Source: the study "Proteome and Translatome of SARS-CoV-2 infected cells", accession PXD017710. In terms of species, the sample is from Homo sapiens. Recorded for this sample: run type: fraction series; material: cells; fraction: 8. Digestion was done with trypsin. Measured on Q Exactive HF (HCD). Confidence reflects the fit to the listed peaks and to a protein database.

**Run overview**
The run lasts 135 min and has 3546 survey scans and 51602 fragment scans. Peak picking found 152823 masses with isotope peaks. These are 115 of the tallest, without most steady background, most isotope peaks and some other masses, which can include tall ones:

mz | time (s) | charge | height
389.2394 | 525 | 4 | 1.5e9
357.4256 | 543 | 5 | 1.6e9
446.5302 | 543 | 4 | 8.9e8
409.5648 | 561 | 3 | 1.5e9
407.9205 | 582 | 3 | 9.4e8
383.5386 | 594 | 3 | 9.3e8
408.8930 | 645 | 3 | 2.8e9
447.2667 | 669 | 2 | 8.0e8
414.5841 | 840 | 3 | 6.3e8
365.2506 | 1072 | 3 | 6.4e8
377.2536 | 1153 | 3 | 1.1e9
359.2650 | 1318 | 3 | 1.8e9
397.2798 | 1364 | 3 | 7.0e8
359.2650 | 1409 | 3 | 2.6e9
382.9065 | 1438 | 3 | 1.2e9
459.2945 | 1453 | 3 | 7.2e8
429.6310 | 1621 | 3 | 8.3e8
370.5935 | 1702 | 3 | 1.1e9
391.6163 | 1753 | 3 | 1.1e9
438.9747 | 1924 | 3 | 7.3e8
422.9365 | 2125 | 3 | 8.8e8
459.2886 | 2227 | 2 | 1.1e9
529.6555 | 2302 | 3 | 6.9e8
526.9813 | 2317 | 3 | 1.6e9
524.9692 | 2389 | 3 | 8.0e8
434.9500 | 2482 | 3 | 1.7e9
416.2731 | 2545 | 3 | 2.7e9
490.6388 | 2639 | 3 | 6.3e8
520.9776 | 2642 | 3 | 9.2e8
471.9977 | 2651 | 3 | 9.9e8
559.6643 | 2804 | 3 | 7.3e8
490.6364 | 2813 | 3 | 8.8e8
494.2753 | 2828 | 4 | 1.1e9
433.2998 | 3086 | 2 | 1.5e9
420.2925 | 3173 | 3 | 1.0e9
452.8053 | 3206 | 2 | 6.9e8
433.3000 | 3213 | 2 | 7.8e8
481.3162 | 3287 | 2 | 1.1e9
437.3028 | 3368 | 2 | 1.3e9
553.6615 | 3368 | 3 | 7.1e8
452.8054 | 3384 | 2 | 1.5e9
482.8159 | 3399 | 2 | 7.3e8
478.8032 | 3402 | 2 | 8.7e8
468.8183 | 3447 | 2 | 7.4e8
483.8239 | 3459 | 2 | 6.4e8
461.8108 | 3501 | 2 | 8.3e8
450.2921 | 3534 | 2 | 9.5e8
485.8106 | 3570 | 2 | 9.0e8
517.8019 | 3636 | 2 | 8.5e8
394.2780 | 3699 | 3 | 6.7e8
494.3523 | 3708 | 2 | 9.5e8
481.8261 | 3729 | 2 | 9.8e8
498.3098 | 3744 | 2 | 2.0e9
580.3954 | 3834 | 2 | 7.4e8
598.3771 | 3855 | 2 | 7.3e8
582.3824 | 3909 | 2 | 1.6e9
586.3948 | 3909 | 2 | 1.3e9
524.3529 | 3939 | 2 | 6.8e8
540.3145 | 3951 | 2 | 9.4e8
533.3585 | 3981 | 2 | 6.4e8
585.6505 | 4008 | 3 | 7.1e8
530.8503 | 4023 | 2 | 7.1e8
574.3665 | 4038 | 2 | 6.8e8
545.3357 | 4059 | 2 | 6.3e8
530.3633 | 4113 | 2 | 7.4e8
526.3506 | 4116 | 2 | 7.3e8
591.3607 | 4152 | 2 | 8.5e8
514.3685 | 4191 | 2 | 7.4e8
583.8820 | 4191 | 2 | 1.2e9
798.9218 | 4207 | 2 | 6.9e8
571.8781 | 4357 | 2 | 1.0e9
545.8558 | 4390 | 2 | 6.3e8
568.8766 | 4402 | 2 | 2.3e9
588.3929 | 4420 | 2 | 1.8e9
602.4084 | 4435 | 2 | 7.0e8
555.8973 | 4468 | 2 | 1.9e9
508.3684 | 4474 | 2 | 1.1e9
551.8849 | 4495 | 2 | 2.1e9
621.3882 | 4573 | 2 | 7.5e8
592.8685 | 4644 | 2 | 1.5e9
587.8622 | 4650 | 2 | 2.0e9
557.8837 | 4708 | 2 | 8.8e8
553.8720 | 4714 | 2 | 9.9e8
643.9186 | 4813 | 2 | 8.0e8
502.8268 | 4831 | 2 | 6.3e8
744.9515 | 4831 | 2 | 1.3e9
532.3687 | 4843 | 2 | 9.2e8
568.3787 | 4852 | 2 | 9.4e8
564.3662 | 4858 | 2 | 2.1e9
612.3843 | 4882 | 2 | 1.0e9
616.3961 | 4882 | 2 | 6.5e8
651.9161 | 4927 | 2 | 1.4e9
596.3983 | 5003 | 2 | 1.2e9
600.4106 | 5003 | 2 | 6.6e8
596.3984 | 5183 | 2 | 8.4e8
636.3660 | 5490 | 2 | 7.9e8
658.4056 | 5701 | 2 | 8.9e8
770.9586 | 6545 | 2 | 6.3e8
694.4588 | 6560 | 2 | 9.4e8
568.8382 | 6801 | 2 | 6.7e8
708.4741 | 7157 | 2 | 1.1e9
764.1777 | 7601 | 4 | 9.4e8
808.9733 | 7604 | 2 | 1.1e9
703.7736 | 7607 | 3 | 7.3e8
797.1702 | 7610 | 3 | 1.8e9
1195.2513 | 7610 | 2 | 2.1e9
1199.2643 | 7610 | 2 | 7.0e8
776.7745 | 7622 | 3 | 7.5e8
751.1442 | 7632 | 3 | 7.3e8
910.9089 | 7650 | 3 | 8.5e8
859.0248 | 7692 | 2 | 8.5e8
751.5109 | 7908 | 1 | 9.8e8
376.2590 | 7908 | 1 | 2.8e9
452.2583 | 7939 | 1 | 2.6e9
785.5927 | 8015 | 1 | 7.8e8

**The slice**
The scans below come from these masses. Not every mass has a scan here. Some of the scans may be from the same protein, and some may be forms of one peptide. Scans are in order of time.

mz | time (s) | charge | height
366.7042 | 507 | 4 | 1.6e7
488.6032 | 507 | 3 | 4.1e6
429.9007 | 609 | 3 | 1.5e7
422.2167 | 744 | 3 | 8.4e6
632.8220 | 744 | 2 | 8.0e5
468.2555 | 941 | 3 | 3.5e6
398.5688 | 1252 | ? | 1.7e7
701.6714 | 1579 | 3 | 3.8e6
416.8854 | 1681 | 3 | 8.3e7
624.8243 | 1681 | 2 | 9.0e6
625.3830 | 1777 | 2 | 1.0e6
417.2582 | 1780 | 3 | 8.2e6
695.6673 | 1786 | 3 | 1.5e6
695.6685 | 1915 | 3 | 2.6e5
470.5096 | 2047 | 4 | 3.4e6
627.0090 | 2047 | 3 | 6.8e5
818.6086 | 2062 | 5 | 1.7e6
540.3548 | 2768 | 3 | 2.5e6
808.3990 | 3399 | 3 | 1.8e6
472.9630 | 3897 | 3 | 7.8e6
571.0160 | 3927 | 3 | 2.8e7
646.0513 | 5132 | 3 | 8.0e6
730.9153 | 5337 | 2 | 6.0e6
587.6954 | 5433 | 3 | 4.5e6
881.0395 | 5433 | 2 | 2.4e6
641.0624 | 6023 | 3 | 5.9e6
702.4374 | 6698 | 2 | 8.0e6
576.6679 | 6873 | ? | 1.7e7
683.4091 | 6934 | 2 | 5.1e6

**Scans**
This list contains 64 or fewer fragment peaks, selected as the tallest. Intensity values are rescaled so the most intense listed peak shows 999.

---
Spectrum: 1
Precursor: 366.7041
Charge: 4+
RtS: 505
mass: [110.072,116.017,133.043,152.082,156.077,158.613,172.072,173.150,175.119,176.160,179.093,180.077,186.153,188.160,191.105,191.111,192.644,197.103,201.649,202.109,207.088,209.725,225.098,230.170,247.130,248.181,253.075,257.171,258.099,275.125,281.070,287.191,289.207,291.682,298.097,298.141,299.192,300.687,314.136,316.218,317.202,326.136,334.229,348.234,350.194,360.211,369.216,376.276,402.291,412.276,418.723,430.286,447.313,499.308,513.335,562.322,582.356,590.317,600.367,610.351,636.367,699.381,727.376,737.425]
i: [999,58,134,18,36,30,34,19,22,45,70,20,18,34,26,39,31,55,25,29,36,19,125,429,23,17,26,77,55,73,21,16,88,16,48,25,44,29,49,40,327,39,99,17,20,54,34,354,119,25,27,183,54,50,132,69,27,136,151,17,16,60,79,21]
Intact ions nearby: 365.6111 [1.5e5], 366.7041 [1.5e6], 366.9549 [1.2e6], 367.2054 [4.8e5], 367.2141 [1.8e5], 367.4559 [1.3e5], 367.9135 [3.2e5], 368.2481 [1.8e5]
Best candidate: [TMT6plex]-SIC[Carbamidomethyl]HHSHK[TMT6plex]
Chance of being right: 99%
Protein: Rho GTPase-activating protein 17 (ARHGAP17, Q68EM7)
Peak assignments:
m/z 376.276: y1
m/z 513.335: y2
m/z 257.171: y2++
m/z 600.367: y3
m/z 300.687: y3++
m/z 737.425: y4
m/z 369.216: y4++
m/z 317.202: b1
m/z 430.286: b2
m/z 590.317: b3
m/z 727.376: b4
m/z 582.356: y3-H2O
m/z 291.682: y3-H2O++
m/z 360.211: y4-H2O++
m/z 412.276: b2-H2O
m/z 289.207: a1
m/z 402.291: a2
m/z 562.322: a3
m/z 699.381: a4
m/z 197.103: int(HS-CO)
m/z 207.088: int(HS-H2O)
m/z 225.098: int(HS)
m/z 247.130: int(HH-CO)
m/z 275.125: int(HH)
m/z 298.097: int(C[Carbamidomethyl]H)
m/z 110.072: immonium H
m/z 133.043: immonium C(cam)
m/z 230.170: tag ion

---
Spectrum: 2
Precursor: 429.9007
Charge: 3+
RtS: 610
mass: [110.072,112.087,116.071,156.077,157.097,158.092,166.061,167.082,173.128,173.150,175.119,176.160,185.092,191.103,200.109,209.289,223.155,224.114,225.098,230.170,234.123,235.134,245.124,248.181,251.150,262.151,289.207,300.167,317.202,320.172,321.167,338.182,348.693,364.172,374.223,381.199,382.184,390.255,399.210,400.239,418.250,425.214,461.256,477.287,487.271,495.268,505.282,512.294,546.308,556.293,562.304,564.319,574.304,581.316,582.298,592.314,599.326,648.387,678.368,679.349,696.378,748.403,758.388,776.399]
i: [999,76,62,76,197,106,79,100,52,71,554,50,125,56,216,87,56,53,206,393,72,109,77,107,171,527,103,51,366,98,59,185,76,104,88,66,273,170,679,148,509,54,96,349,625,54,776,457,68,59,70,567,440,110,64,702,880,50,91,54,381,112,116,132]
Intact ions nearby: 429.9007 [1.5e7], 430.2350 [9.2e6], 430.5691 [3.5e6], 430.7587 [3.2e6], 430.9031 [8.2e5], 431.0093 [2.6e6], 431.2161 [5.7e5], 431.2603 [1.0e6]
Best candidate: [TMT6plex]-STSSPSLHSR
Chance of being right: 99%
Protein: Anaphase-promoting complex subunit 1 (ANAPC1, Q9H1A4)
Peak assignments:
m/z 175.119: y1
m/z 262.151: y2
m/z 399.210: y3
m/z 200.109: y3++
m/z 512.294: y4
m/z 599.326: y5
m/z 300.167: y5++
m/z 696.378: y6
m/z 348.693: y6++
m/z 317.202: b1
m/z 418.250: b2
m/z 505.282: b3
m/z 592.314: b4
m/z 776.399: b6
m/z 158.092: y1-NH3
m/z 245.124: y2-NH3
m/z 381.199: y3-H2O
m/z 382.184: y3-NH3
m/z 191.103: y3-H2O++
m/z 495.268: y4-NH3
m/z 581.316: y5-H2O
m/z 582.298: y5-NH3
m/z 678.368: y6-H2O
m/z 679.349: y6-NH3
m/z 400.239: b2-H2O
m/z 487.271: b3-H2O
m/z 574.304: b4-H2O
m/z 758.388: b6-H2O
m/z 289.207: a1
m/z 390.255: a2
m/z 477.287: a3
m/z 564.319: a4
m/z 748.403: a6
m/z 157.097: int(SP-CO)
m/z 167.082: int(SP-H2O)
m/z 185.092: int(SP)
m/z 223.155: int(LH-CO)
m/z 225.098: int(HS)
m/z 251.150: int(LH)
m/z 320.172: int(SLH-H2O)
m/z 338.182: int(SLH)
m/z 425.214: int(SLHS)
m/z 110.072: immonium H
m/z 112.087: immonium R-NH3
m/z 230.170: tag ion

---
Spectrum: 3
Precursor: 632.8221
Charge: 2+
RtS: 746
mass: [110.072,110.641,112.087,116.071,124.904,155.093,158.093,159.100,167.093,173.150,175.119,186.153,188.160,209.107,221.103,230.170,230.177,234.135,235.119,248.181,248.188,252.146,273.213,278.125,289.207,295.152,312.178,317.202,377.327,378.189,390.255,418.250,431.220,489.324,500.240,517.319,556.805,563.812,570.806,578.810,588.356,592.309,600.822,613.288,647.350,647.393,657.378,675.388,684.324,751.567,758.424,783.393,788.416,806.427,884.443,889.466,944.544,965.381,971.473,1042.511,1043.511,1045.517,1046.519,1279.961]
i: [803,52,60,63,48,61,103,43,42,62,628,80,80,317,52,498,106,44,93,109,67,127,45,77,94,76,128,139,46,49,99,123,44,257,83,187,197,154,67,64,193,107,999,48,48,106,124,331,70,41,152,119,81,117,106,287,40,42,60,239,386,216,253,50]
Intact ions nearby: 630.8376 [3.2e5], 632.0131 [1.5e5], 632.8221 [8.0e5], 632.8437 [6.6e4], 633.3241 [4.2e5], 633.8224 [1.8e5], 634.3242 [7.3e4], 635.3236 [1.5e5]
Best candidate: [TMT6plex]-STVASMM[Oxidation]HR
Chance of being right: 98%
Protein: Calcium/calmodulin-dependent protein kinase type II subunit delta (CAMK2D, Q13557) (or a close relative)
Peak assignments:
m/z 175.119: y1
m/z 312.178: y2
m/z 317.202: b1
m/z 418.250: b2
m/z 517.319: b3
m/z 588.356: b4
m/z 675.388: b5
m/z 806.427: b6
m/z 158.093: y1-NH3
m/z 295.152: y2-NH3
m/z 613.288: y5-CH4SO
m/z 684.324: y6-CH4SO
m/z 783.393: y7-CH4SO
m/z 884.443: y8-CH4SO
m/z 657.378: b5-H2O
m/z 788.416: b6-H2O
m/z 889.466: b7-CH4SO
m/z 289.207: a1
m/z 390.255: a2
m/z 489.324: a3
m/z 647.393: a5
m/z 600.822: precursor-CH4SO++
m/z 110.072: immonium H
m/z 112.087: immonium R-NH3
m/z 230.170: tag ion

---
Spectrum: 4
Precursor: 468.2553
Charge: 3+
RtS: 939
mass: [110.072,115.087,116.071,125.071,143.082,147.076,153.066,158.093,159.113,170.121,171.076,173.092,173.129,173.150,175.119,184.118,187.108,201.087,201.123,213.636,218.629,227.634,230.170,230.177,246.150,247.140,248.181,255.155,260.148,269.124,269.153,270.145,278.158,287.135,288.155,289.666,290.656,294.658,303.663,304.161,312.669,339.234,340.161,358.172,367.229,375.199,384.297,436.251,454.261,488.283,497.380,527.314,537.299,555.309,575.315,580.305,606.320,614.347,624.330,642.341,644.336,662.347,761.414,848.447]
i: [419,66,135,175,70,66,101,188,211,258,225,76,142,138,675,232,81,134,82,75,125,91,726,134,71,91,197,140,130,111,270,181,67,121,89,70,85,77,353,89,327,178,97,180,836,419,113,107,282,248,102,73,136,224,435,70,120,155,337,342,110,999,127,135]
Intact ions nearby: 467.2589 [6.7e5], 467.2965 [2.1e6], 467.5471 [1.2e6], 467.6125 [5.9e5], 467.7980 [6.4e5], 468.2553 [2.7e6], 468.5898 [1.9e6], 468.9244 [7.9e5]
Best candidate: [TMT6plex]-HSTSVSSLAER
Chance of being right: 99%
Protein: Anaphase-promoting complex subunit 1 (ANAPC1, Q9H1A4)
Peak assignments:
m/z 175.119: y1
m/z 304.161: y2
m/z 375.199: y3
m/z 488.283: y4
m/z 575.315: y5
m/z 662.347: y6
m/z 761.414: y7
m/z 848.447: y8
m/z 367.229: b1
m/z 184.118: b1++
m/z 454.261: b2
m/z 227.634: b2++
m/z 555.309: b3
m/z 278.158: b3++
m/z 642.341: b4
m/z 158.093: y1-NH3
m/z 287.135: y2-NH3
m/z 358.172: y3-NH3
m/z 644.336: y6-H2O
m/z 436.251: b2-H2O
m/z 218.629: b2-H2O++
m/z 537.299: b3-H2O
m/z 269.153: b3-H2O++
m/z 624.330: b4-H2O
m/z 312.669: b4-H2O++
m/z 339.234: a1
m/z 527.314: a3
m/z 614.347: a4
m/z 159.113: int(SV-CO)
m/z 173.092: int(AE-CO)
m/z 173.129: int(SL-CO)
m/z 187.108: int(SV)
m/z 201.087: int(AE)
m/z 201.123: int(SL)
m/z 270.145: int(TSV-H2O)
m/z 288.155: int(TSV)
m/z 110.072: immonium H
m/z 230.170: tag ion

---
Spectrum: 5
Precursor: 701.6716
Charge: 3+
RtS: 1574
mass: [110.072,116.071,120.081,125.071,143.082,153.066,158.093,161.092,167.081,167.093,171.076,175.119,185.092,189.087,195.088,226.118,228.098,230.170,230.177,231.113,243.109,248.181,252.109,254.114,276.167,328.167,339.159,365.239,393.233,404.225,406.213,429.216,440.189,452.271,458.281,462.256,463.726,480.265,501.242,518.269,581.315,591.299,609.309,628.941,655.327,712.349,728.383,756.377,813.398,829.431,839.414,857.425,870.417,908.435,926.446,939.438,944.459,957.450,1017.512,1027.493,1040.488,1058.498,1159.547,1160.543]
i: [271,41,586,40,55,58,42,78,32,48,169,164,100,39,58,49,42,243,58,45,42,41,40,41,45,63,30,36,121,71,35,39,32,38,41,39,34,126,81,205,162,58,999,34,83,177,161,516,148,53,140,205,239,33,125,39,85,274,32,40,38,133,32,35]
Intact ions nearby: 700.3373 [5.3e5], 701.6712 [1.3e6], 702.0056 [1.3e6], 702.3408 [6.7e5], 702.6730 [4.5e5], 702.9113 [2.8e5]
Best candidate: [TMT6plex]-YSEFTSTTSGTGHNQTR
Chance of being right: 99%
Protein: Adhesion G protein-coupled receptor E5 (ADGRE5, P48960)
Peak assignments:
m/z 175.119: y1
m/z 276.167: y2
m/z 404.225: y3
m/z 518.269: y4
m/z 655.327: y5
m/z 328.167: y5++
m/z 712.349: y6
m/z 813.398: y7
m/z 870.417: y8
m/z 957.450: y9
m/z 1058.498: y10
m/z 1159.547: y11
m/z 393.233: b1
m/z 480.265: b2
m/z 609.309: b3
m/z 756.377: b4
m/z 857.425: b5
m/z 944.459: b6
m/z 158.093: y1-NH3
m/z 501.242: y4-NH3
m/z 939.438: y9-H2O
m/z 1040.488: y10-H2O
m/z 462.256: b2-H2O
m/z 591.299: b3-H2O
m/z 839.414: b5-H2O
m/z 926.446: b6-H2O
m/z 1027.493: b7-H2O
m/z 365.239: a1
m/z 452.271: a2
m/z 581.315: a3
m/z 728.383: a4
m/z 829.431: a5
m/z 161.092: int(TS-CO)
m/z 167.093: int(GH-CO)
m/z 171.076: int(TS-H2O)
m/z 189.087: int(TS)
m/z 195.088: int(GH)
m/z 243.109: int(NQ)
m/z 252.109: int(HN)
m/z 110.072: immonium H
m/z 120.081: immonium F
m/z 230.170: tag ion
m/z 1160.543: y11 13C

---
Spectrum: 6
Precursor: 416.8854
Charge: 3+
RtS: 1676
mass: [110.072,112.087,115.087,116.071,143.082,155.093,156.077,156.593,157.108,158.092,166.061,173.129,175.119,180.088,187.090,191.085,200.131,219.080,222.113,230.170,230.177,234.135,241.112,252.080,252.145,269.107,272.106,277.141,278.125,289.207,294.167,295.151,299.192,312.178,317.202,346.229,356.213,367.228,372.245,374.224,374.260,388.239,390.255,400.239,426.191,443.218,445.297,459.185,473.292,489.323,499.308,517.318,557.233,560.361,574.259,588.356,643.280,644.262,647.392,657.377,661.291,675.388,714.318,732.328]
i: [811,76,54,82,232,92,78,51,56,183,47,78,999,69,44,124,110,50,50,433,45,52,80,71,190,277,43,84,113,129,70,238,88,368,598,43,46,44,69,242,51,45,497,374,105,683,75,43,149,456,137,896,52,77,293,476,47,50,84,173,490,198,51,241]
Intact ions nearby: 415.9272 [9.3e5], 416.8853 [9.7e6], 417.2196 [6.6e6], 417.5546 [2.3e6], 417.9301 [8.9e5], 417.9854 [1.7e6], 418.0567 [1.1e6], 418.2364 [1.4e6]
Relative to scan 3, the neutral mass is about 16.00 Da lighter. Shared peaks include scan 3's b1, b3, b4, b5, y1 and y2.
Best candidate: [TMT6plex]-STVASMMHR
Chance of being right: 99%
Protein: Calcium/calmodulin-dependent protein kinase type II subunit delta (CAMK2D, Q13557) (or a close relative)
Peak assignments:
m/z 175.119: y1
m/z 312.178: y2
m/z 156.593: y2++
m/z 443.218: y3
m/z 222.113: y3++
m/z 574.259: y4
m/z 661.291: y5
m/z 732.328: y6
m/z 317.202: b1
m/z 517.318: b3
m/z 588.356: b4
m/z 675.388: b5
m/z 157.108: y1-H2O
m/z 158.092: y1-NH3
m/z 294.167: y2-H2O
m/z 295.151: y2-NH3
m/z 426.191: y3-NH3
m/z 557.233: y4-NH3
m/z 643.280: y5-H2O
m/z 644.262: y5-NH3
m/z 714.318: y6-H2O
m/z 400.239: b2-H2O
m/z 499.308: b3-H2O
m/z 657.377: b5-H2O
m/z 289.207: a1
m/z 390.255: a2
m/z 489.323: a3
m/z 560.361: a4
m/z 647.392: a5
m/z 191.085: int(SM-CO)
m/z 219.080: int(SM)
m/z 241.112: int(MH-CO)
m/z 269.107: int(MH)
m/z 110.072: immonium H
m/z 112.087: immonium R-NH3
m/z 230.170: tag ion

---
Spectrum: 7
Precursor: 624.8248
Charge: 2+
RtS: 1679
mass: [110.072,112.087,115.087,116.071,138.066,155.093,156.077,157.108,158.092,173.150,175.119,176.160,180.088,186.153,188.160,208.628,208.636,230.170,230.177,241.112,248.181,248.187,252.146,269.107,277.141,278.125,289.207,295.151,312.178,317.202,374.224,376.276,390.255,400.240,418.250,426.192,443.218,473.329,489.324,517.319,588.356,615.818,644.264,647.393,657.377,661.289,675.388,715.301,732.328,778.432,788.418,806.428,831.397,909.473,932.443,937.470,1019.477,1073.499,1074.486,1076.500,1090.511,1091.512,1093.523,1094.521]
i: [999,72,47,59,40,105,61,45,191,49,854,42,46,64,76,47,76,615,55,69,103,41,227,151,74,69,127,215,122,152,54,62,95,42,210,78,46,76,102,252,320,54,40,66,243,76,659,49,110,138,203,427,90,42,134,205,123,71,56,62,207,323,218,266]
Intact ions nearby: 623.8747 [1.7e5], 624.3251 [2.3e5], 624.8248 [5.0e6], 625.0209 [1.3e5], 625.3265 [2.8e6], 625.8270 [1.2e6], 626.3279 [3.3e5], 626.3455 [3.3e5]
Same neutral mass as scan 6, in a different charge state and at about the same time. Shared peaks include that scan's b3, b4, b5, y1, y2, y3, y5 and y6.
Best candidate: [TMT6plex]-STVASMMHR
Chance of being right: 99%
Protein: Calcium/calmodulin-dependent protein kinase type II subunit delta (CAMK2D, Q13557) (or a close relative)
Peak assignments:
m/z 175.119: y1
m/z 312.178: y2
m/z 443.218: y3
m/z 661.289: y5
m/z 732.328: y6
m/z 831.397: y7
m/z 932.443: y8
m/z 317.202: b1
m/z 418.250: b2
m/z 517.319: b3
m/z 588.356: b4
m/z 675.388: b5
m/z 806.428: b6
m/z 937.470: b7
m/z 157.108: y1-H2O
m/z 158.092: y1-NH3
m/z 295.151: y2-NH3
m/z 426.192: y3-NH3
m/z 644.264: y5-NH3
m/z 715.301: y6-NH3
m/z 400.240: b2-H2O
m/z 657.377: b5-H2O
m/z 788.418: b6-H2O
m/z 289.207: a1
m/z 390.255: a2
m/z 489.324: a3
m/z 647.393: a5
m/z 778.432: a6
m/z 909.473: a7
m/z 615.818: precursor-H2O++
m/z 241.112: int(MH-CO)
m/z 269.107: int(MH)
m/z 110.072: immonium H
m/z 112.087: immonium R-NH3
m/z 230.170: tag ion

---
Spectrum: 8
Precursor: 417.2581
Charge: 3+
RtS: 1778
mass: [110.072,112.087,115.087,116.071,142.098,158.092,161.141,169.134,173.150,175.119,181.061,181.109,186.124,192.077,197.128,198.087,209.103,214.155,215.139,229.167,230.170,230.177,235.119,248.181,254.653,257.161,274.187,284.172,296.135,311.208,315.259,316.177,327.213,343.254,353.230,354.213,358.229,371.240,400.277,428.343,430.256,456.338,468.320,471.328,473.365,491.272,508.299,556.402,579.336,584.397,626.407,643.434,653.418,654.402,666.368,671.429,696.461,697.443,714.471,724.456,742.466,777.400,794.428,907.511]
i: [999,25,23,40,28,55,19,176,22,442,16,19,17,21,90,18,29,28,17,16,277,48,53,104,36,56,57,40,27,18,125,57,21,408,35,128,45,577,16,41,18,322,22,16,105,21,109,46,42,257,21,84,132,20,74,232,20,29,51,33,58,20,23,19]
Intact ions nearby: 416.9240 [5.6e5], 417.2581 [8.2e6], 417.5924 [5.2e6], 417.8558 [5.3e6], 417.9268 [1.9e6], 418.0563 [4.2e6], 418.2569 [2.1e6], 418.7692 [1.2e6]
Best candidate: [TMT6plex]-LLQSAHPVR
Chance of being right: 99%
Protein: Anaphase-promoting complex subunit 1 (ANAPC1, Q9H1A4)
Peak assignments:
m/z 175.119: y1
m/z 274.187: y2
m/z 371.240: y3
m/z 186.124: y3++
m/z 508.299: y4
m/z 254.653: y4++
m/z 579.336: y5
m/z 666.368: y6
m/z 794.428: y7
m/z 907.511: y8
m/z 343.254: b1
m/z 456.338: b2
m/z 584.397: b3
m/z 671.429: b4
m/z 742.466: b5
m/z 158.092: y1-NH3
m/z 257.161: y2-NH3
m/z 353.230: y3-H2O
m/z 354.213: y3-NH3
m/z 491.272: y4-NH3
m/z 777.400: y7-NH3
m/z 653.418: b4-H2O
m/z 654.402: b4-NH3
m/z 724.456: b5-H2O
m/z 315.259: a1
m/z 428.343: a2
m/z 556.402: a3
m/z 643.434: a4
m/z 714.471: a5
m/z 169.134: int(PV-CO)
m/z 181.109: int(AH-CO)
m/z 197.128: int(PV)
m/z 209.103: int(AH)
m/z 235.119: int(HP)
m/z 296.135: int(SAH)
m/z 110.072: immonium H
m/z 112.087: immonium R-NH3
m/z 230.170: tag ion

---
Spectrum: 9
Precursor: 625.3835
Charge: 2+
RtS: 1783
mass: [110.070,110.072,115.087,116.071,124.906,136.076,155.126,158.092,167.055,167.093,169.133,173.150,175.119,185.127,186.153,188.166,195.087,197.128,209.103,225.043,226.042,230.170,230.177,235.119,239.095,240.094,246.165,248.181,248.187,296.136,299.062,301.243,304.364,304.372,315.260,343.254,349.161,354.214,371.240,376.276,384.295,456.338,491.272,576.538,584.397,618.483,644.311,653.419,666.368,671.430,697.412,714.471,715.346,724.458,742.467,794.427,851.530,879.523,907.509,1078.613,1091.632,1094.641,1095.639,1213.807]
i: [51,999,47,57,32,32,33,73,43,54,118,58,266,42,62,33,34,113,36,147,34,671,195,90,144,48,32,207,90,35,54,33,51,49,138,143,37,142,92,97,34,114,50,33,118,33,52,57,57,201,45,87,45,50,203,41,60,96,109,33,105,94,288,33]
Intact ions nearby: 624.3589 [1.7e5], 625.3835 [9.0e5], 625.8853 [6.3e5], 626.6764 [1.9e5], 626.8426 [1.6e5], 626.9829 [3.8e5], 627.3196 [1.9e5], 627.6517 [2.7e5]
Same neutral mass as scan 8, at another charge and at about the same time. Shared peaks include that scan's b3, b4, b5, y1, y3, y6, y7 and y8.
Best candidate: [TMT6plex]-LLQSAHPVR
Chance of being right: 99%
Protein: Anaphase-promoting complex subunit 1 (ANAPC1, Q9H1A4)
Peak assignments:
m/z 175.119: y1
m/z 371.240: y3
m/z 666.368: y6
m/z 794.427: y7
m/z 907.509: y8
m/z 343.254: b1
m/z 456.338: b2
m/z 584.397: b3
m/z 671.430: b4
m/z 742.467: b5
m/z 879.523: b6
m/z 158.092: y1-NH3
m/z 354.214: y3-NH3
m/z 491.272: y4-NH3
m/z 653.419: b4-H2O
m/z 724.458: b5-H2O
m/z 315.260: a1
m/z 714.471: a5
m/z 851.530: a6
m/z 169.133: int(PV-CO)
m/z 197.128: int(PV)
m/z 209.103: int(AH)
m/z 235.119: int(HP)
m/z 296.136: int(SAH)
m/z 110.072: immonium H
m/z 230.170: tag ion

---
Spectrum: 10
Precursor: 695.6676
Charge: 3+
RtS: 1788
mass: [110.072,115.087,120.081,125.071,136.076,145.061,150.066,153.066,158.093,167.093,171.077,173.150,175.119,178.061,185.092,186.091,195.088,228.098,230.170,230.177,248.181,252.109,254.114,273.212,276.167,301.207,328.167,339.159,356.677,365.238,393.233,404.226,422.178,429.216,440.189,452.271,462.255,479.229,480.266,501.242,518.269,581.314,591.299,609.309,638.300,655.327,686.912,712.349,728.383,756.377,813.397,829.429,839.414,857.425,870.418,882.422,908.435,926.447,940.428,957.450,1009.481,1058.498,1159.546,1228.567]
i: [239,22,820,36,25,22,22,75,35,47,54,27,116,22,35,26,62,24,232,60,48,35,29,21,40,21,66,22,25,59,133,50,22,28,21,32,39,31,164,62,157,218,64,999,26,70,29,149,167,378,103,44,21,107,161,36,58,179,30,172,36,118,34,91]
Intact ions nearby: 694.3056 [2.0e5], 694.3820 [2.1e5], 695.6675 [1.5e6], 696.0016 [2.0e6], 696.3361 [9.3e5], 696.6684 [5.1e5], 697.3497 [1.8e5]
Compared with scan 5, this peptide measures about 18.01 Da lighter. The peaks in common include that scan's y5, y5++, y6, y7, y8, y9, y10 and y11. Shifted by that mass: that scan's b6 to 926.447.
Best candidate: [TMT6plex]-YSEFTS[Dehydrated]TTSGTGHNQTR
Chance of being right: 90%
Protein: Adhesion G protein-coupled receptor E5 (ADGRE5, P48960)
Peak assignments:
m/z 175.119: y1
m/z 276.167: y2
m/z 404.226: y3
m/z 518.269: y4
m/z 655.327: y5
m/z 328.167: y5++
m/z 712.349: y6
m/z 356.677: y6++
m/z 813.397: y7
m/z 870.418: y8
m/z 957.450: y9
m/z 479.229: y9++
m/z 1058.498: y10
m/z 1159.546: y11
m/z 1228.567: y12
m/z 393.233: b1
m/z 480.266: b2
m/z 609.309: b3
m/z 756.377: b4
m/z 857.425: b5
m/z 926.447: b6
m/z 158.093: y1-NH3
m/z 501.242: y4-NH3
m/z 638.300: y5-NH3
m/z 940.428: y9-NH3
m/z 462.255: b2-H2O
m/z 591.299: b3-H2O
m/z 839.414: b5-H2O
m/z 908.435: b6-H2O
m/z 1009.481: b7-H2O
m/z 365.238: a1
m/z 452.271: a2
m/z 581.314: a3
m/z 728.383: a4
m/z 829.429: a5
m/z 145.061: int(SG)
m/z 153.066: int(TS[Dehydrated]-H2O)
m/z 167.093: int(GH-CO)
m/z 171.077: int(TS[Dehydrated])
m/z 195.088: int(GH)
m/z 252.109: int(HN)
m/z 110.072: immonium H
m/z 120.081: immonium F
m/z 136.076: immonium Y
m/z 230.170: tag ion

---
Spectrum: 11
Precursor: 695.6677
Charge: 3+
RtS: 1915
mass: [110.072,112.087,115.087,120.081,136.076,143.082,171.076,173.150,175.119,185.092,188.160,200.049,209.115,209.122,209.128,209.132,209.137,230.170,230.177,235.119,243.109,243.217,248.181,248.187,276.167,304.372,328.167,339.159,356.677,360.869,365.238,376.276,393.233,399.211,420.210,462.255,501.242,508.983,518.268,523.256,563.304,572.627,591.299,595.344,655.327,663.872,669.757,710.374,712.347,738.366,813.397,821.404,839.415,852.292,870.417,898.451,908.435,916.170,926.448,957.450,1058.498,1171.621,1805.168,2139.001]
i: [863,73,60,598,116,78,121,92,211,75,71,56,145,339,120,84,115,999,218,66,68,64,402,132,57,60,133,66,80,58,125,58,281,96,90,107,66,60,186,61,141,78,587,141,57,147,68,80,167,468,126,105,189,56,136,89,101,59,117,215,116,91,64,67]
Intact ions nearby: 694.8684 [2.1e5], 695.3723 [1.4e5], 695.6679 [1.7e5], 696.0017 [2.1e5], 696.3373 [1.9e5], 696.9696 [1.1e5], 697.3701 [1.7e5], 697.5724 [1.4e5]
Same precursor as scan 10, but 2 min later. A modification may sit on another residue here, which would move the fragments between the two sites. Recurring here: scan 10's y5, y5++, y6, y6++, y7, y8, y9 and y10.
Best candidate: [TMT6plex]-YS[Dehydrated]EFTSTTSGTGHNQTR
Chance of being right: 90%
Protein: Adhesion G protein-coupled receptor E5 (ADGRE5, P48960)
Peak assignments:
m/z 175.119: y1
m/z 276.167: y2
m/z 518.268: y4
m/z 655.327: y5
m/z 328.167: y5++
m/z 712.347: y6
m/z 356.677: y6++
m/z 813.397: y7
m/z 870.417: y8
m/z 957.450: y9
m/z 1058.498: y10
m/z 393.233: b1
m/z 462.255: b2
m/z 591.299: b3
m/z 738.366: b4
m/z 839.415: b5
m/z 926.448: b6
m/z 501.242: y4-NH3
m/z 821.404: b5-H2O
m/z 908.435: b6-H2O
m/z 365.238: a1
m/z 563.304: a3
m/z 710.374: a4
m/z 898.451: a6
m/z 243.109: int(NQ)
m/z 110.072: immonium H
m/z 112.087: immonium R-NH3
m/z 120.081: immonium F
m/z 136.076: immonium Y
m/z 230.170: tag ion

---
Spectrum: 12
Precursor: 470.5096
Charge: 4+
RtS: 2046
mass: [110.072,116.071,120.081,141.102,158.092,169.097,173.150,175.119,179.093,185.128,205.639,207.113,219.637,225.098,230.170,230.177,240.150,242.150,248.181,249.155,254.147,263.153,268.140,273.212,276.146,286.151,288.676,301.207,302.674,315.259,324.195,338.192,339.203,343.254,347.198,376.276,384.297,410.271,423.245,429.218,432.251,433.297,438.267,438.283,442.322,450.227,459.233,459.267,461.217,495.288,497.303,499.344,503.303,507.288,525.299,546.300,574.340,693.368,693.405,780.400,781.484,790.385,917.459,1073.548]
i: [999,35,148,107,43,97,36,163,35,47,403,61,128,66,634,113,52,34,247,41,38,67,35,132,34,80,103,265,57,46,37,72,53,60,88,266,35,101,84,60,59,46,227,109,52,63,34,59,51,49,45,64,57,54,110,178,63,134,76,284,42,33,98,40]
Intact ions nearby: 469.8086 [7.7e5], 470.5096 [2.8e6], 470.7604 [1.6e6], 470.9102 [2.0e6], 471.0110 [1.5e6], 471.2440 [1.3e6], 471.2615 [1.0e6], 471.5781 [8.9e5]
Best candidate: [TMT6plex]-AHSPALGVHSFSGVQR
Chance of being right: 99%
Protein: Anaphase-promoting complex subunit 1 (ANAPC1, Q9H1A4)
Peak assignments:
m/z 175.119: y1
m/z 459.267: y4
m/z 546.300: y5
m/z 693.368: y6
m/z 780.400: y7
m/z 917.459: y8
m/z 459.233: y8++
m/z 1073.548: y10
m/z 301.207: b1
m/z 438.267: b2
m/z 219.637: b2++
m/z 525.299: b3
m/z 263.153: b3++
m/z 347.198: b5++
m/z 432.251: b7++
m/z 158.092: y1-NH3
m/z 286.151: y2-NH3
m/z 450.227: y8-H2O++
m/z 507.288: b3-H2O
m/z 254.147: b3-H2O++
m/z 302.674: b4-H2O++
m/z 338.192: b5-H2O++
m/z 423.245: b7-H2O++
m/z 273.212: a1
m/z 410.271: a2
m/z 497.303: a3
m/z 141.102: int(PA-CO)
m/z 169.097: int(PA)
m/z 185.128: int(AL)
m/z 225.098: int(HS)
m/z 242.150: int(ALG)
m/z 339.203: int(PALG)
m/z 110.072: immonium H
m/z 120.081: immonium F
m/z 230.170: tag ion

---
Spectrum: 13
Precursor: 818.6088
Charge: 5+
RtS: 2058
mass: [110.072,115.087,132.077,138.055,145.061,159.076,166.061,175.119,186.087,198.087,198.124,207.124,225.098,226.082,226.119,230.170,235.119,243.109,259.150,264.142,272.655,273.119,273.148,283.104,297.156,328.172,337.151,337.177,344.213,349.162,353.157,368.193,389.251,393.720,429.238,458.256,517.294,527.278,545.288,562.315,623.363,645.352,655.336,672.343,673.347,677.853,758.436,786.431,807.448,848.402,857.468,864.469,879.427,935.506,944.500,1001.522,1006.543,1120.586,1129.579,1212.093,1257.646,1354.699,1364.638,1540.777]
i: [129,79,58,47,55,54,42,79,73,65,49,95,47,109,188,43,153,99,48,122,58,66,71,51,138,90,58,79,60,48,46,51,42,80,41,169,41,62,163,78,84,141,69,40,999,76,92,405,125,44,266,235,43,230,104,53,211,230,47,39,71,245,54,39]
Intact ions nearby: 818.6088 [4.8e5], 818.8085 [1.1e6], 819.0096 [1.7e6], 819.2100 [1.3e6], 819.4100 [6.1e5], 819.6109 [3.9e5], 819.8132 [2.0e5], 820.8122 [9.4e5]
Best candidate: [TMT6plex]-NNSQIASGQNQPQAAAGSHQLSMGQPHNAAGPSPHTLR
Chance of being right: 99%
Protein: Rho GTPase-activating protein 17 (ARHGAP17, Q68EM7)
Peak assignments:
m/z 175.119: y1
m/z 389.251: y3
m/z 623.363: y5
m/z 807.448: y7
m/z 864.469: y8
m/z 935.506: y9
m/z 1006.543: y10
m/z 1120.586: y11
m/z 1257.646: y12
m/z 1354.699: y13
m/z 677.853: y13++
m/z 879.427: y17++
m/z 344.213: b1
m/z 458.256: b2
m/z 545.288: b3
m/z 673.347: b4
m/z 786.431: b5
m/z 857.468: b6
m/z 944.500: b7
m/z 1001.522: b8
m/z 1129.579: b9
m/z 527.278: b3-H2O
m/z 655.336: b4-H2O
m/z 517.294: a3
m/z 645.352: a4
m/z 758.436: a5
m/z 145.061: int(SG)
m/z 159.076: int(AS)
m/z 186.087: int(GQ)
m/z 198.124: int(QP-CO)
m/z 207.124: int(PH-CO)
m/z 225.098: int(SH)
m/z 226.119: int(QP)
m/z 235.119: int(PH)
m/z 243.109: int(QN)
m/z 273.119: int(SGQ)
m/z 297.156: int(PQA)
m/z 349.162: int(PHN)
m/z 353.157: int(SHQ)
m/z 368.193: int(PQAA)
m/z 110.072: immonium H
m/z 230.170: tag ion

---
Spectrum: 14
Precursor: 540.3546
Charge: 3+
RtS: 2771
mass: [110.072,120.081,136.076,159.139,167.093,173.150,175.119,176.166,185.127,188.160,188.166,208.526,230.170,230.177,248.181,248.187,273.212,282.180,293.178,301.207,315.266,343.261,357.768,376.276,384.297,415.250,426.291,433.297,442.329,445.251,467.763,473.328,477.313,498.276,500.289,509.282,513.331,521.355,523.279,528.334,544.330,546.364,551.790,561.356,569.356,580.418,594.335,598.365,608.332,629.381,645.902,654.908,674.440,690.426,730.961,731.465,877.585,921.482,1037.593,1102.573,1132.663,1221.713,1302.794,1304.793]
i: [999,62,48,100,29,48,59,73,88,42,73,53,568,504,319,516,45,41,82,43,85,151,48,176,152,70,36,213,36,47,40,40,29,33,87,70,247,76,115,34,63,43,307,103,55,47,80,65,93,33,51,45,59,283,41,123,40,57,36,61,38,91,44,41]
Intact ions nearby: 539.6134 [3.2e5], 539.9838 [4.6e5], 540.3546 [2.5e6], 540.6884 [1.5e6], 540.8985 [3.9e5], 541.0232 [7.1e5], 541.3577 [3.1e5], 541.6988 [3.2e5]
Best candidate: [TMT6plex]-ANITLSGK[TMT6plex]K[TMT6plex]
Chance of being right: 85%
Protein: Uncharacterized protein C11orf98 (C11orf98, E9PRG8)
Peak assignments:
m/z 376.276: y1
m/z 877.585: y4
m/z 546.364: y6++
m/z 301.207: b1
m/z 415.250: b2
m/z 528.334: b3
m/z 629.381: b4
m/z 273.212: a1
m/z 230.170: tag ion

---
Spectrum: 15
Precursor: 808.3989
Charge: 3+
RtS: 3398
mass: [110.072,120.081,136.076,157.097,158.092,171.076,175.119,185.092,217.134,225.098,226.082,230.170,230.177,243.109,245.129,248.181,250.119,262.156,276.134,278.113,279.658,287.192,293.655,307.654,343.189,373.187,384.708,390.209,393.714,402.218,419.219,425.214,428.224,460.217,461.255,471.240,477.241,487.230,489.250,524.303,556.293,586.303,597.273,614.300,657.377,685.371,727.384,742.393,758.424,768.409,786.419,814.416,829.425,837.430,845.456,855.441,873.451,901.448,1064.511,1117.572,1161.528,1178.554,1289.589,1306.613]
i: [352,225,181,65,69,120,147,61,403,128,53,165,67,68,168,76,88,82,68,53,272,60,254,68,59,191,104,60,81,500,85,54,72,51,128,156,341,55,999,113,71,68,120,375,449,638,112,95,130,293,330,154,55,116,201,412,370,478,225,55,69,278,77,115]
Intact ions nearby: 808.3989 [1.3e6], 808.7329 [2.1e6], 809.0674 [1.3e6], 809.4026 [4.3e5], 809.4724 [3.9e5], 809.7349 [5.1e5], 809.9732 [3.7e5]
Best candidate: [TMT6plex]-GDSPVTSPFQNYSSIHSQSR
Chance of being right: 99%
Protein: Anaphase-promoting complex subunit 1 (ANAPC1, Q9H1A4)
Peak assignments:
m/z 175.119: y1
m/z 390.209: y3
m/z 477.241: y4
m/z 614.300: y5
m/z 307.654: y5++
m/z 727.384: y6
m/z 814.416: y7
m/z 901.448: y8
m/z 1064.511: y9
m/z 1178.554: y10
m/z 1306.613: y11
m/z 287.192: b1
m/z 402.218: b2
m/z 489.250: b3
m/z 586.303: b4
m/z 685.371: b5
m/z 786.419: b6
m/z 873.451: b7
m/z 1117.572: b9
m/z 158.092: y1-NH3
m/z 373.187: y3-NH3
m/z 460.217: y4-NH3
m/z 597.273: y5-NH3
m/z 1161.528: y10-NH3
m/z 1289.589: y11-NH3
m/z 471.240: b3-H2O
m/z 768.409: b6-H2O
m/z 855.441: b7-H2O
m/z 461.255: a3
m/z 657.377: a5
m/z 758.424: a6
m/z 845.456: a7
m/z 157.097: int(SP-CO)
m/z 185.092: int(SP)
m/z 217.134: int(PF-CO)
m/z 225.098: int(HS)
m/z 243.109: int(QN)
m/z 245.129: int(PF)
m/z 250.119: int(NY-CO)
m/z 276.134: int(FQ)
m/z 278.113: int(NY)
m/z 425.214: int(SSIH)
m/z 487.230: int(PFQN)
m/z 110.072: immonium H
m/z 120.081: immonium F
m/z 136.076: immonium Y
m/z 230.170: tag ion

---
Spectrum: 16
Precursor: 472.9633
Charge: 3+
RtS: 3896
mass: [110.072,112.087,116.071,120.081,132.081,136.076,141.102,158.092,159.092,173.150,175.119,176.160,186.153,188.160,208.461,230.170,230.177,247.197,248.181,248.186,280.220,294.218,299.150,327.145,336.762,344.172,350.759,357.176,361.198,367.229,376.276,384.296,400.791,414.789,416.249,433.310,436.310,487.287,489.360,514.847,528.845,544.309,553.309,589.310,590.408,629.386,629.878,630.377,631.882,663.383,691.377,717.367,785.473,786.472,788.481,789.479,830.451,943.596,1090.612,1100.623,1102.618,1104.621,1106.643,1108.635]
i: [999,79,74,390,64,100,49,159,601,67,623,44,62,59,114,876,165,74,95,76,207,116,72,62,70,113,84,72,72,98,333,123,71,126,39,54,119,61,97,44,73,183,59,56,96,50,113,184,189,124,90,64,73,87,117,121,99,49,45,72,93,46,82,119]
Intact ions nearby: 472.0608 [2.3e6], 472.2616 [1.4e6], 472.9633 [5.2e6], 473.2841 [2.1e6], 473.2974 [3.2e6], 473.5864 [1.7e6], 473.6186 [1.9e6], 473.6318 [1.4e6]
Best candidate: [TMT6plex]-K[TMT6plex]LQDLWR
Chance of being right: 75%
Also possible: [TMT6plex]-K[TMT6plex]IQEVWR 20%
Another sequence also explains some of the peaks.
Protein: Rho GTPase-activating protein 17 (ARHGAP17, Q68EM7), if the peptide is right
Peak assignments (top candidate):
m/z 175.119: y1
m/z 361.198: y2
m/z 589.310: y4
m/z 717.367: y5
m/z 830.451: y6
m/z 294.218: b1++
m/z 350.759: b2++
m/z 414.789: b3++
m/z 943.596: b4
m/z 528.845: b5++
m/z 158.092: y1-NH3
m/z 344.172: y2-NH3
m/z 357.176: int(LQD)
m/z 112.087: immonium R-NH3
m/z 159.092: immonium W
m/z 230.170: tag ion

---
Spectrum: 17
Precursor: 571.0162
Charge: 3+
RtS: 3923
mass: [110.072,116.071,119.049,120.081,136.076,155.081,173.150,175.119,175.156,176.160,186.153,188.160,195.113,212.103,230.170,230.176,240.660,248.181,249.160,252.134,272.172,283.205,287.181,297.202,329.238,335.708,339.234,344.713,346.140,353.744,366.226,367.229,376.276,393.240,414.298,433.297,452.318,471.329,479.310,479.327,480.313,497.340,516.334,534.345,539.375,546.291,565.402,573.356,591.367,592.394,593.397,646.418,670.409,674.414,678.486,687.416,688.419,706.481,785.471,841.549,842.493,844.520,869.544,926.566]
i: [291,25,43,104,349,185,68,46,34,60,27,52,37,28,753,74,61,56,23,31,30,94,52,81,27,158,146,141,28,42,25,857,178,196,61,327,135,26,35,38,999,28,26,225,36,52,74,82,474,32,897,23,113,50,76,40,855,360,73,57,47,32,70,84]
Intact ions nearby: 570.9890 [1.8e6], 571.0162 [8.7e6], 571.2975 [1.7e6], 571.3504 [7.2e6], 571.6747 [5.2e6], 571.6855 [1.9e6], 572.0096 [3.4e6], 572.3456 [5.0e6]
Best candidate: [TMT6plex]-HLLLYGPPGTGK[TMT6plex]
Chance of being right: 60%
Also possible: [TMT6plex]-HILLYGPPGTGK[TMT6plex] 35%
Mass alone cannot separate the I and L versions.
Protein: Replication factor C subunit 5 (RFC5, P40937) (or a close relative)
Peak assignments (top candidate):
m/z 376.276: y1
m/z 433.297: y2
m/z 534.345: y3
m/z 591.367: y4
m/z 688.419: y5
m/z 344.713: y5++
m/z 785.471: y6
m/z 393.240: y6++
m/z 842.493: y7
m/z 367.229: b1
m/z 480.313: b2
m/z 240.660: b2++
m/z 593.397: b3
m/z 297.202: b3++
m/z 706.481: b4
m/z 353.744: b4++
m/z 869.544: b5
m/z 926.566: b6
m/z 516.334: y3-H2O
m/z 573.356: y4-H2O
m/z 287.181: y4-H2O++
m/z 670.409: y5-H2O
m/z 335.708: y5-H2O++
m/z 339.234: a1
m/z 452.318: a2
m/z 565.402: a3
m/z 678.486: a4
m/z 841.549: a5
m/z 155.081: int(GP)
m/z 195.113: int(PP)
m/z 252.134: int(GPP)
m/z 110.072: immonium H
m/z 136.076: immonium Y
m/z 230.170: tag ion

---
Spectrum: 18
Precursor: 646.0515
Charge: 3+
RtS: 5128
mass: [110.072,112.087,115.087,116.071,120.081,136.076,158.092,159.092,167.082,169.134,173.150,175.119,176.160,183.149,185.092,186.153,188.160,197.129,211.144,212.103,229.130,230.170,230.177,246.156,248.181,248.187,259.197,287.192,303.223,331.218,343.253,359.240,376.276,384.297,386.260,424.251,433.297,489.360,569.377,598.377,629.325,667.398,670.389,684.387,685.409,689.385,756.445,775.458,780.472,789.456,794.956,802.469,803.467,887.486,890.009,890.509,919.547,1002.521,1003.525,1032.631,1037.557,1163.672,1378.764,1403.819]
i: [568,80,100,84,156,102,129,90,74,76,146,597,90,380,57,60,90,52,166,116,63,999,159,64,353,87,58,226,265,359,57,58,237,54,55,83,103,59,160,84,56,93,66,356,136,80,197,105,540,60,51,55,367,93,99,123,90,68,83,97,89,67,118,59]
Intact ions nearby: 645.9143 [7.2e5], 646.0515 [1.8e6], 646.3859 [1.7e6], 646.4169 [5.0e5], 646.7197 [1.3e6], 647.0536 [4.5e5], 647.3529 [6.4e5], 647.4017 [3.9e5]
Best candidate: [TMT6plex]-TPLGSAMLRPNPILAR
Chance of being right: 99%
Protein: NF-kappa-B inhibitor beta (NFKBIB, Q15653)
Peak assignments:
m/z 175.119: y1
m/z 246.156: y2
m/z 359.240: y3
m/z 569.377: y5
m/z 780.472: y7
m/z 803.467: y15++
m/z 331.218: b1
m/z 598.377: b4
m/z 685.409: b5
m/z 756.445: b6
m/z 887.486: b7
m/z 684.387: b11++
m/z 789.456: b13++
m/z 158.092: y1-NH3
m/z 229.130: y2-NH3
m/z 919.547: y8-NH3
m/z 1032.631: y9-NH3
m/z 1163.672: y10-NH3
m/z 1378.764: y13-NH3
m/z 794.956: y15-NH3++
m/z 667.398: b5-H2O
m/z 303.223: a1
m/z 183.149: int(PL-CO)
m/z 211.144: int(PL)
m/z 212.103: int(PN)
m/z 112.087: immonium R-NH3
m/z 230.170: tag ion

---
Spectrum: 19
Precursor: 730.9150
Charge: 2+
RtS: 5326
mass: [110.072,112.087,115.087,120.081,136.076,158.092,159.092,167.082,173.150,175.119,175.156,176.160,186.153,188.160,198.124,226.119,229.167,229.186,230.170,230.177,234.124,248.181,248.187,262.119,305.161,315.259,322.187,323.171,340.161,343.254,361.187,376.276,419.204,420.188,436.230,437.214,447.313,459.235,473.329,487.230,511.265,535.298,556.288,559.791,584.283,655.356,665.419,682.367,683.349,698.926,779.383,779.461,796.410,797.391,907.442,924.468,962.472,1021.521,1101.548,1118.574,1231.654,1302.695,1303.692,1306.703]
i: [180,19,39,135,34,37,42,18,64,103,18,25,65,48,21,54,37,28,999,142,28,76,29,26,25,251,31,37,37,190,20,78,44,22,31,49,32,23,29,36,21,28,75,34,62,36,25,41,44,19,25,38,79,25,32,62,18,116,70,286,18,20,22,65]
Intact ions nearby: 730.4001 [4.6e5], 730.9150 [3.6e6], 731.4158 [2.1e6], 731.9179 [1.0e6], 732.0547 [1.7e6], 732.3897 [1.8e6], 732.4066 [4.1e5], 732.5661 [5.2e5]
Best candidate: [TMT6plex]-LPPQNFVNFR
Chance of being right: 99%
Protein: Rho GTPase-activating protein 17 (ARHGAP17, Q68EM7)
Peak assignments:
m/z 175.119: y1
m/z 322.187: y2
m/z 436.230: y3
m/z 535.298: y4
m/z 682.367: y5
m/z 796.410: y6
m/z 924.468: y7
m/z 1021.521: y8
m/z 511.265: y8++
m/z 1118.574: y9
m/z 559.791: y9++
m/z 343.254: b1
m/z 665.419: b4
m/z 779.461: b5
m/z 158.092: y1-NH3
m/z 305.161: y2-NH3
m/z 419.204: y3-NH3
m/z 779.383: y6-NH3
m/z 907.442: y7-NH3
m/z 1101.548: y9-NH3
m/z 315.259: a1
m/z 323.171: int(PPQ)
m/z 340.161: int(PQN)
m/z 361.187: int(NFV)
m/z 437.214: int(PPQN)
m/z 487.230: int(PQNF)
m/z 584.283: int(PPQNF)
m/z 683.349: int(PPQNFV)
m/z 112.087: immonium R-NH3
m/z 120.081: immonium F
m/z 230.170: tag ion

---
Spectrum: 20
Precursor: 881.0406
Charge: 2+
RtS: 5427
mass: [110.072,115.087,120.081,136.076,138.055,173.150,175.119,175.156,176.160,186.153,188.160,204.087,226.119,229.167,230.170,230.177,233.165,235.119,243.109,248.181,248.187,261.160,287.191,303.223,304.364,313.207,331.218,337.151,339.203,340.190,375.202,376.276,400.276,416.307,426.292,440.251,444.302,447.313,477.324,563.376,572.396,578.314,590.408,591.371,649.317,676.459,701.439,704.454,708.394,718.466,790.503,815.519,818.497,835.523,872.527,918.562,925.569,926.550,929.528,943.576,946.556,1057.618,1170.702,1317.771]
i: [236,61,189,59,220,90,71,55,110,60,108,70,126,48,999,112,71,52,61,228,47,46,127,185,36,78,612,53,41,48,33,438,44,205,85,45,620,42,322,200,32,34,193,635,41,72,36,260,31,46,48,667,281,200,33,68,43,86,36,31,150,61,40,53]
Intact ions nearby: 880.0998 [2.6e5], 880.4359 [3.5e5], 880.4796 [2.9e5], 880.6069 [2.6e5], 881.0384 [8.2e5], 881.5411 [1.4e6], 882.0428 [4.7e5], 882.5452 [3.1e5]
Best candidate: [TMT6plex]-TIFINQPQLTK[TMT6plex]
Chance of being right: 99%
Protein: Phospholipid-transporting ATPase IA (ATP8A1, Q9Y2Q0)
Peak assignments:
m/z 376.276: y1
m/z 477.324: y2
m/z 590.408: y3
m/z 718.466: y4
m/z 815.519: y5
m/z 943.576: y6
m/z 1057.618: y7
m/z 1170.702: y8
m/z 1317.771: y9
m/z 331.218: b1
m/z 444.302: b2
m/z 591.371: b3
m/z 704.454: b4
m/z 818.497: b5
m/z 946.556: b6
m/z 572.396: y3-H2O
m/z 701.439: y4-NH3
m/z 925.569: y6-H2O
m/z 926.550: y6-NH3
m/z 426.292: b2-H2O
m/z 929.528: b6-NH3
m/z 303.223: a1
m/z 416.307: a2
m/z 563.376: a3
m/z 676.459: a4
m/z 790.503: a5
m/z 918.562: a6
m/z 872.527: precursor-NH3++
m/z 226.119: int(QP)
m/z 233.165: int(IF-CO)
m/z 243.109: int(NQ)
m/z 261.160: int(IF)
m/z 339.203: int(PQL)
m/z 375.202: int(FIN)
m/z 440.251: int(PQLT)
m/z 120.081: immonium F
m/z 230.170: tag ion

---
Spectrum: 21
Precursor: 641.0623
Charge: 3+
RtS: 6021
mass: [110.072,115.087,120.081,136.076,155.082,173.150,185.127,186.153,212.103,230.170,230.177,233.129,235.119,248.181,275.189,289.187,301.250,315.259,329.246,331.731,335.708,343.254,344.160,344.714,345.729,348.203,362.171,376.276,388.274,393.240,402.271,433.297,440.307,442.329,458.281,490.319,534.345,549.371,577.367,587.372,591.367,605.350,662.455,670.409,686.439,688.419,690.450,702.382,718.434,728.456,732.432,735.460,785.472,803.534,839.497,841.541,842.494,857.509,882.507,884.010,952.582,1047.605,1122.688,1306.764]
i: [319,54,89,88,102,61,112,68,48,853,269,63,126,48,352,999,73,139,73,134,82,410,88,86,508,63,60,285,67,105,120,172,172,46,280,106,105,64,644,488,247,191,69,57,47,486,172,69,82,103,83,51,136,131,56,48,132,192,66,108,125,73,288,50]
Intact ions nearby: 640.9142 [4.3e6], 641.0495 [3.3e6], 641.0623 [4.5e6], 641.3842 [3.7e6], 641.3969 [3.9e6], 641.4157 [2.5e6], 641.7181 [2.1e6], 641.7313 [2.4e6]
Best candidate: [TMT6plex]-LPHLLLYGPPGTGK[TMT6plex]
Chance of being right: 99%
Protein: Replication factor C subunit 5 (RFC5, P40937)
Peak assignments:
m/z 376.276: y1
m/z 433.297: y2
m/z 534.345: y3
m/z 591.367: y4
m/z 688.419: y5
m/z 344.714: y5++
m/z 785.472: y6
m/z 393.240: y6++
m/z 842.494: y7
m/z 343.254: b1
m/z 440.307: b2
m/z 577.367: b3
m/z 289.187: b3++
m/z 690.450: b4
m/z 345.729: b4++
m/z 803.534: b5
m/z 402.271: b5++
m/z 670.409: y5-H2O
m/z 335.708: y5-H2O++
m/z 732.432: y12-H2O++
m/z 315.259: a1
m/z 549.371: a3
m/z 662.455: a4
m/z 155.082: int(GP)
m/z 235.119: int(PH)
m/z 348.203: int(PHL)
m/z 110.072: immonium H
m/z 136.076: immonium Y
m/z 230.170: tag ion
Probably co-isolated: [TMT6plex]-LDFLRPYTVPNK[TMT6plex] [z=3] - b2 458.281, y2 490.319, y3 587.372, b3 605.350, y4 686.439, b4 718.434, y7 1047.605

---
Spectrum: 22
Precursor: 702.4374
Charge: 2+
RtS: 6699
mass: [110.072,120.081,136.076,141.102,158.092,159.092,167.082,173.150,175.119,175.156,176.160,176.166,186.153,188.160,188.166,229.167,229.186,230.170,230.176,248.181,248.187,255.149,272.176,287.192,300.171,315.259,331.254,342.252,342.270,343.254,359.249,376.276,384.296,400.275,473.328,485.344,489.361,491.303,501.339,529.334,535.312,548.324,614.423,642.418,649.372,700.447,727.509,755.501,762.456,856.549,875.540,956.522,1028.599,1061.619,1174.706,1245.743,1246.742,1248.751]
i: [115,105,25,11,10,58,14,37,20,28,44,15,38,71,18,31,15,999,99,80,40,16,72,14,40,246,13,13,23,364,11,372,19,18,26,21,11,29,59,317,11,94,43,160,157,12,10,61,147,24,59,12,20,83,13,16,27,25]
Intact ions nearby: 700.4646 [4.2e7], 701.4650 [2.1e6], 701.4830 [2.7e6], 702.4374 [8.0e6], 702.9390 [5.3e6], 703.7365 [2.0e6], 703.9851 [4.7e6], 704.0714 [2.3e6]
Best candidate: [TMT6plex]-IWILTGDK[TMT6plex]
Chance of being right: 99%
Protein: Phospholipid-transporting ATPase IA (ATP8A1, Q9Y2Q0)
Peak assignments:
m/z 376.276: y1
m/z 491.303: y2
m/z 548.324: y3
m/z 649.372: y4
m/z 762.456: y5
m/z 875.540: y6
m/z 1061.619: y7
m/z 343.254: b1
m/z 529.334: b2
m/z 642.418: b3
m/z 755.501: b4
m/z 856.549: b5
m/z 1028.599: b7
m/z 359.249: y1-NH3
m/z 315.259: a1
m/z 501.339: a2
m/z 614.423: a3
m/z 727.509: a4
m/z 272.176: int(WI-CO)
m/z 300.171: int(WI)
m/z 159.092: immonium W
m/z 230.170: tag ion

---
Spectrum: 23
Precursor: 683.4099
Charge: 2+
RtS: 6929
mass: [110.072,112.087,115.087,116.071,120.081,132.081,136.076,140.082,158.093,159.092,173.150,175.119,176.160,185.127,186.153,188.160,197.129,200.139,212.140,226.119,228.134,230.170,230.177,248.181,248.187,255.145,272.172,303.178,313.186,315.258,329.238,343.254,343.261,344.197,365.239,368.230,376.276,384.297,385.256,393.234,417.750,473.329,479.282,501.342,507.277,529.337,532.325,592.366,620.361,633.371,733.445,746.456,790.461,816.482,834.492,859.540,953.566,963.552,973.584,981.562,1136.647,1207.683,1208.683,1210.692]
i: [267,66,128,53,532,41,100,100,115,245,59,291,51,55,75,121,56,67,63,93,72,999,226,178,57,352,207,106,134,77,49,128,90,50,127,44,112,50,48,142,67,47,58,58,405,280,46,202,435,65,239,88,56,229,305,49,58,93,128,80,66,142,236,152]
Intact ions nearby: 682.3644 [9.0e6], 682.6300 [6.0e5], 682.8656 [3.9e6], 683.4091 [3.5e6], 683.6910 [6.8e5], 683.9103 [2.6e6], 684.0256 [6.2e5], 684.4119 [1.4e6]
Best candidate: [TMT6plex]-YNIITFLPR
Chance of being right: 99%
Protein: Phospholipid-transporting ATPase IA (ATP8A1, Q9Y2Q0)
Peak assignments:
m/z 175.119: y1
m/z 272.172: y2
m/z 385.256: y3
m/z 532.325: y4
m/z 633.371: y5
m/z 746.456: y6
m/z 859.540: y7
m/z 973.584: y8
m/z 393.234: b1
m/z 507.277: b2
m/z 620.361: b3
m/z 733.445: b4
m/z 834.492: b5
m/z 981.562: b6
m/z 158.093: y1-NH3
m/z 255.145: y2-NH3
m/z 368.230: y3-NH3
m/z 816.482: b5-H2O
m/z 963.552: b6-H2O
m/z 365.239: a1
m/z 479.282: a2
m/z 592.366: a3
m/z 953.566: a6
m/z 200.139: int(NI-CO)
m/z 228.134: int(NI)
m/z 112.087: immonium R-NH3
m/z 120.081: immonium F
m/z 136.076: immonium Y
m/z 230.170: tag ion

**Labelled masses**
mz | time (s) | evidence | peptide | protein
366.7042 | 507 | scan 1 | [TMT6plex]-SIC[Carbamidomethyl]HHSHK[TMT6plex] | ARHGAP17
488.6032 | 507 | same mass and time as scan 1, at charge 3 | [TMT6plex]-SIC[Carbamidomethyl]HHSHK[TMT6plex] | ARHGAP17
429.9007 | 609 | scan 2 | [TMT6plex]-STSSPSLHSR | ANAPC1
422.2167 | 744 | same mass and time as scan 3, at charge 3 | [TMT6plex]-STVASMM[Oxidation]HR | CAMK2D (or a close relative)
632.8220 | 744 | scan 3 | [TMT6plex]-STVASMM[Oxidation]HR | CAMK2D (or a close relative)
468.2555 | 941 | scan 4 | [TMT6plex]-HSTSVSSLAER | ANAPC1
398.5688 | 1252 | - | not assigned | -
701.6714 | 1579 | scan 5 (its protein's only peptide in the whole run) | [TMT6plex]-YSEFTSTTSGTGHNQTR | ADGRE5 (rests on one peptide)
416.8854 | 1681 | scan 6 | [TMT6plex]-STVASMMHR | CAMK2D (or a close relative)
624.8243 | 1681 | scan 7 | [TMT6plex]-STVASMMHR | CAMK2D (or a close relative)
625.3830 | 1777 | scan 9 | [TMT6plex]-LLQSAHPVR | ANAPC1
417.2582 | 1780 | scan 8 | [TMT6plex]-LLQSAHPVR | ANAPC1
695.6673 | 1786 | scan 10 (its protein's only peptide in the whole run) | [TMT6plex]-YSEFTS[Dehydrated]TTSGTGHNQTR | ADGRE5 (rests on one peptide)
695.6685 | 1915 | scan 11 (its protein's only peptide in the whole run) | [TMT6plex]-YS[Dehydrated]EFTSTTSGTGHNQTR | ADGRE5 (rests on one peptide)
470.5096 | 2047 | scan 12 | [TMT6plex]-AHSPALGVHSFSGVQR | ANAPC1
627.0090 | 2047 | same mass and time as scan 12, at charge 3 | [TMT6plex]-AHSPALGVHSFSGVQR | ANAPC1
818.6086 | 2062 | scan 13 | [TMT6plex]-NNSQIASGQNQPQAAAGSHQLSMGQPHNAAGPSPHTLR | ARHGAP17
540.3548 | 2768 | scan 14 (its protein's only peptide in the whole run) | [TMT6plex]-ANITLSGK[TMT6plex]K[TMT6plex] | C11orf98 (rests on one peptide)
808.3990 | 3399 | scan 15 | [TMT6plex]-GDSPVTSPFQNYSSIHSQSR | ANAPC1
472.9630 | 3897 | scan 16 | [TMT6plex]-K[TMT6plex]LQDLWR (uncertain) | ARHGAP17, if the peptide is right
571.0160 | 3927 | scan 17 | [TMT6plex]-HLLLYGPPGTGK[TMT6plex] (I or L uncertain) | RFC5 (or a close relative)
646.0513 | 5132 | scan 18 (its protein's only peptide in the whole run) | [TMT6plex]-TPLGSAMLRPNPILAR | NFKBIB (rests on one peptide)
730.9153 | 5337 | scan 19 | [TMT6plex]-LPPQNFVNFR | ARHGAP17
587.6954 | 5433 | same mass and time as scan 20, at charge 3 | [TMT6plex]-TIFINQPQLTK[TMT6plex] | ATP8A1
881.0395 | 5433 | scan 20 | [TMT6plex]-TIFINQPQLTK[TMT6plex] | ATP8A1
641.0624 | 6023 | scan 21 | [TMT6plex]-LPHLLLYGPPGTGK[TMT6plex] | RFC5
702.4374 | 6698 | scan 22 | [TMT6plex]-IWILTGDK[TMT6plex] | ATP8A1
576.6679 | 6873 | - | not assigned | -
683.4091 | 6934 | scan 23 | [TMT6plex]-YNIITFLPR | ATP8A1

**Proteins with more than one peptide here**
- Scans 1, 13 and 19: 3 peptides of Rho GTPase-activating protein 17 (ARHGAP17, Q68EM7). These scans cover residues 41-48, 367-376 and 593-630 of its 881 residues. Scan 16 may belong here too.
- Scans 2, 4, 8, 9, 12 and 15: 5 peptides of Anaphase-promoting complex subunit 1 (ANAPC1, Q9H1A4). These scans cover residues 311-340, 353-368, 919-929 and 1040-1048 of its 1944 residues.
- Scans 17 and 21: 2 peptides of Replication factor C subunit 5 (RFC5, P40937). These scans cover residues 53-66 of its 340 residues. 1 of the peptides could also come from a close relative.
- Scans 20, 22 and 23: 3 peptides of Phospholipid-transporting ATPase IA (ATP8A1, Q9Y2Q0). These scans cover residues 38-48, 59-67 and 681-688 of its 1164 residues.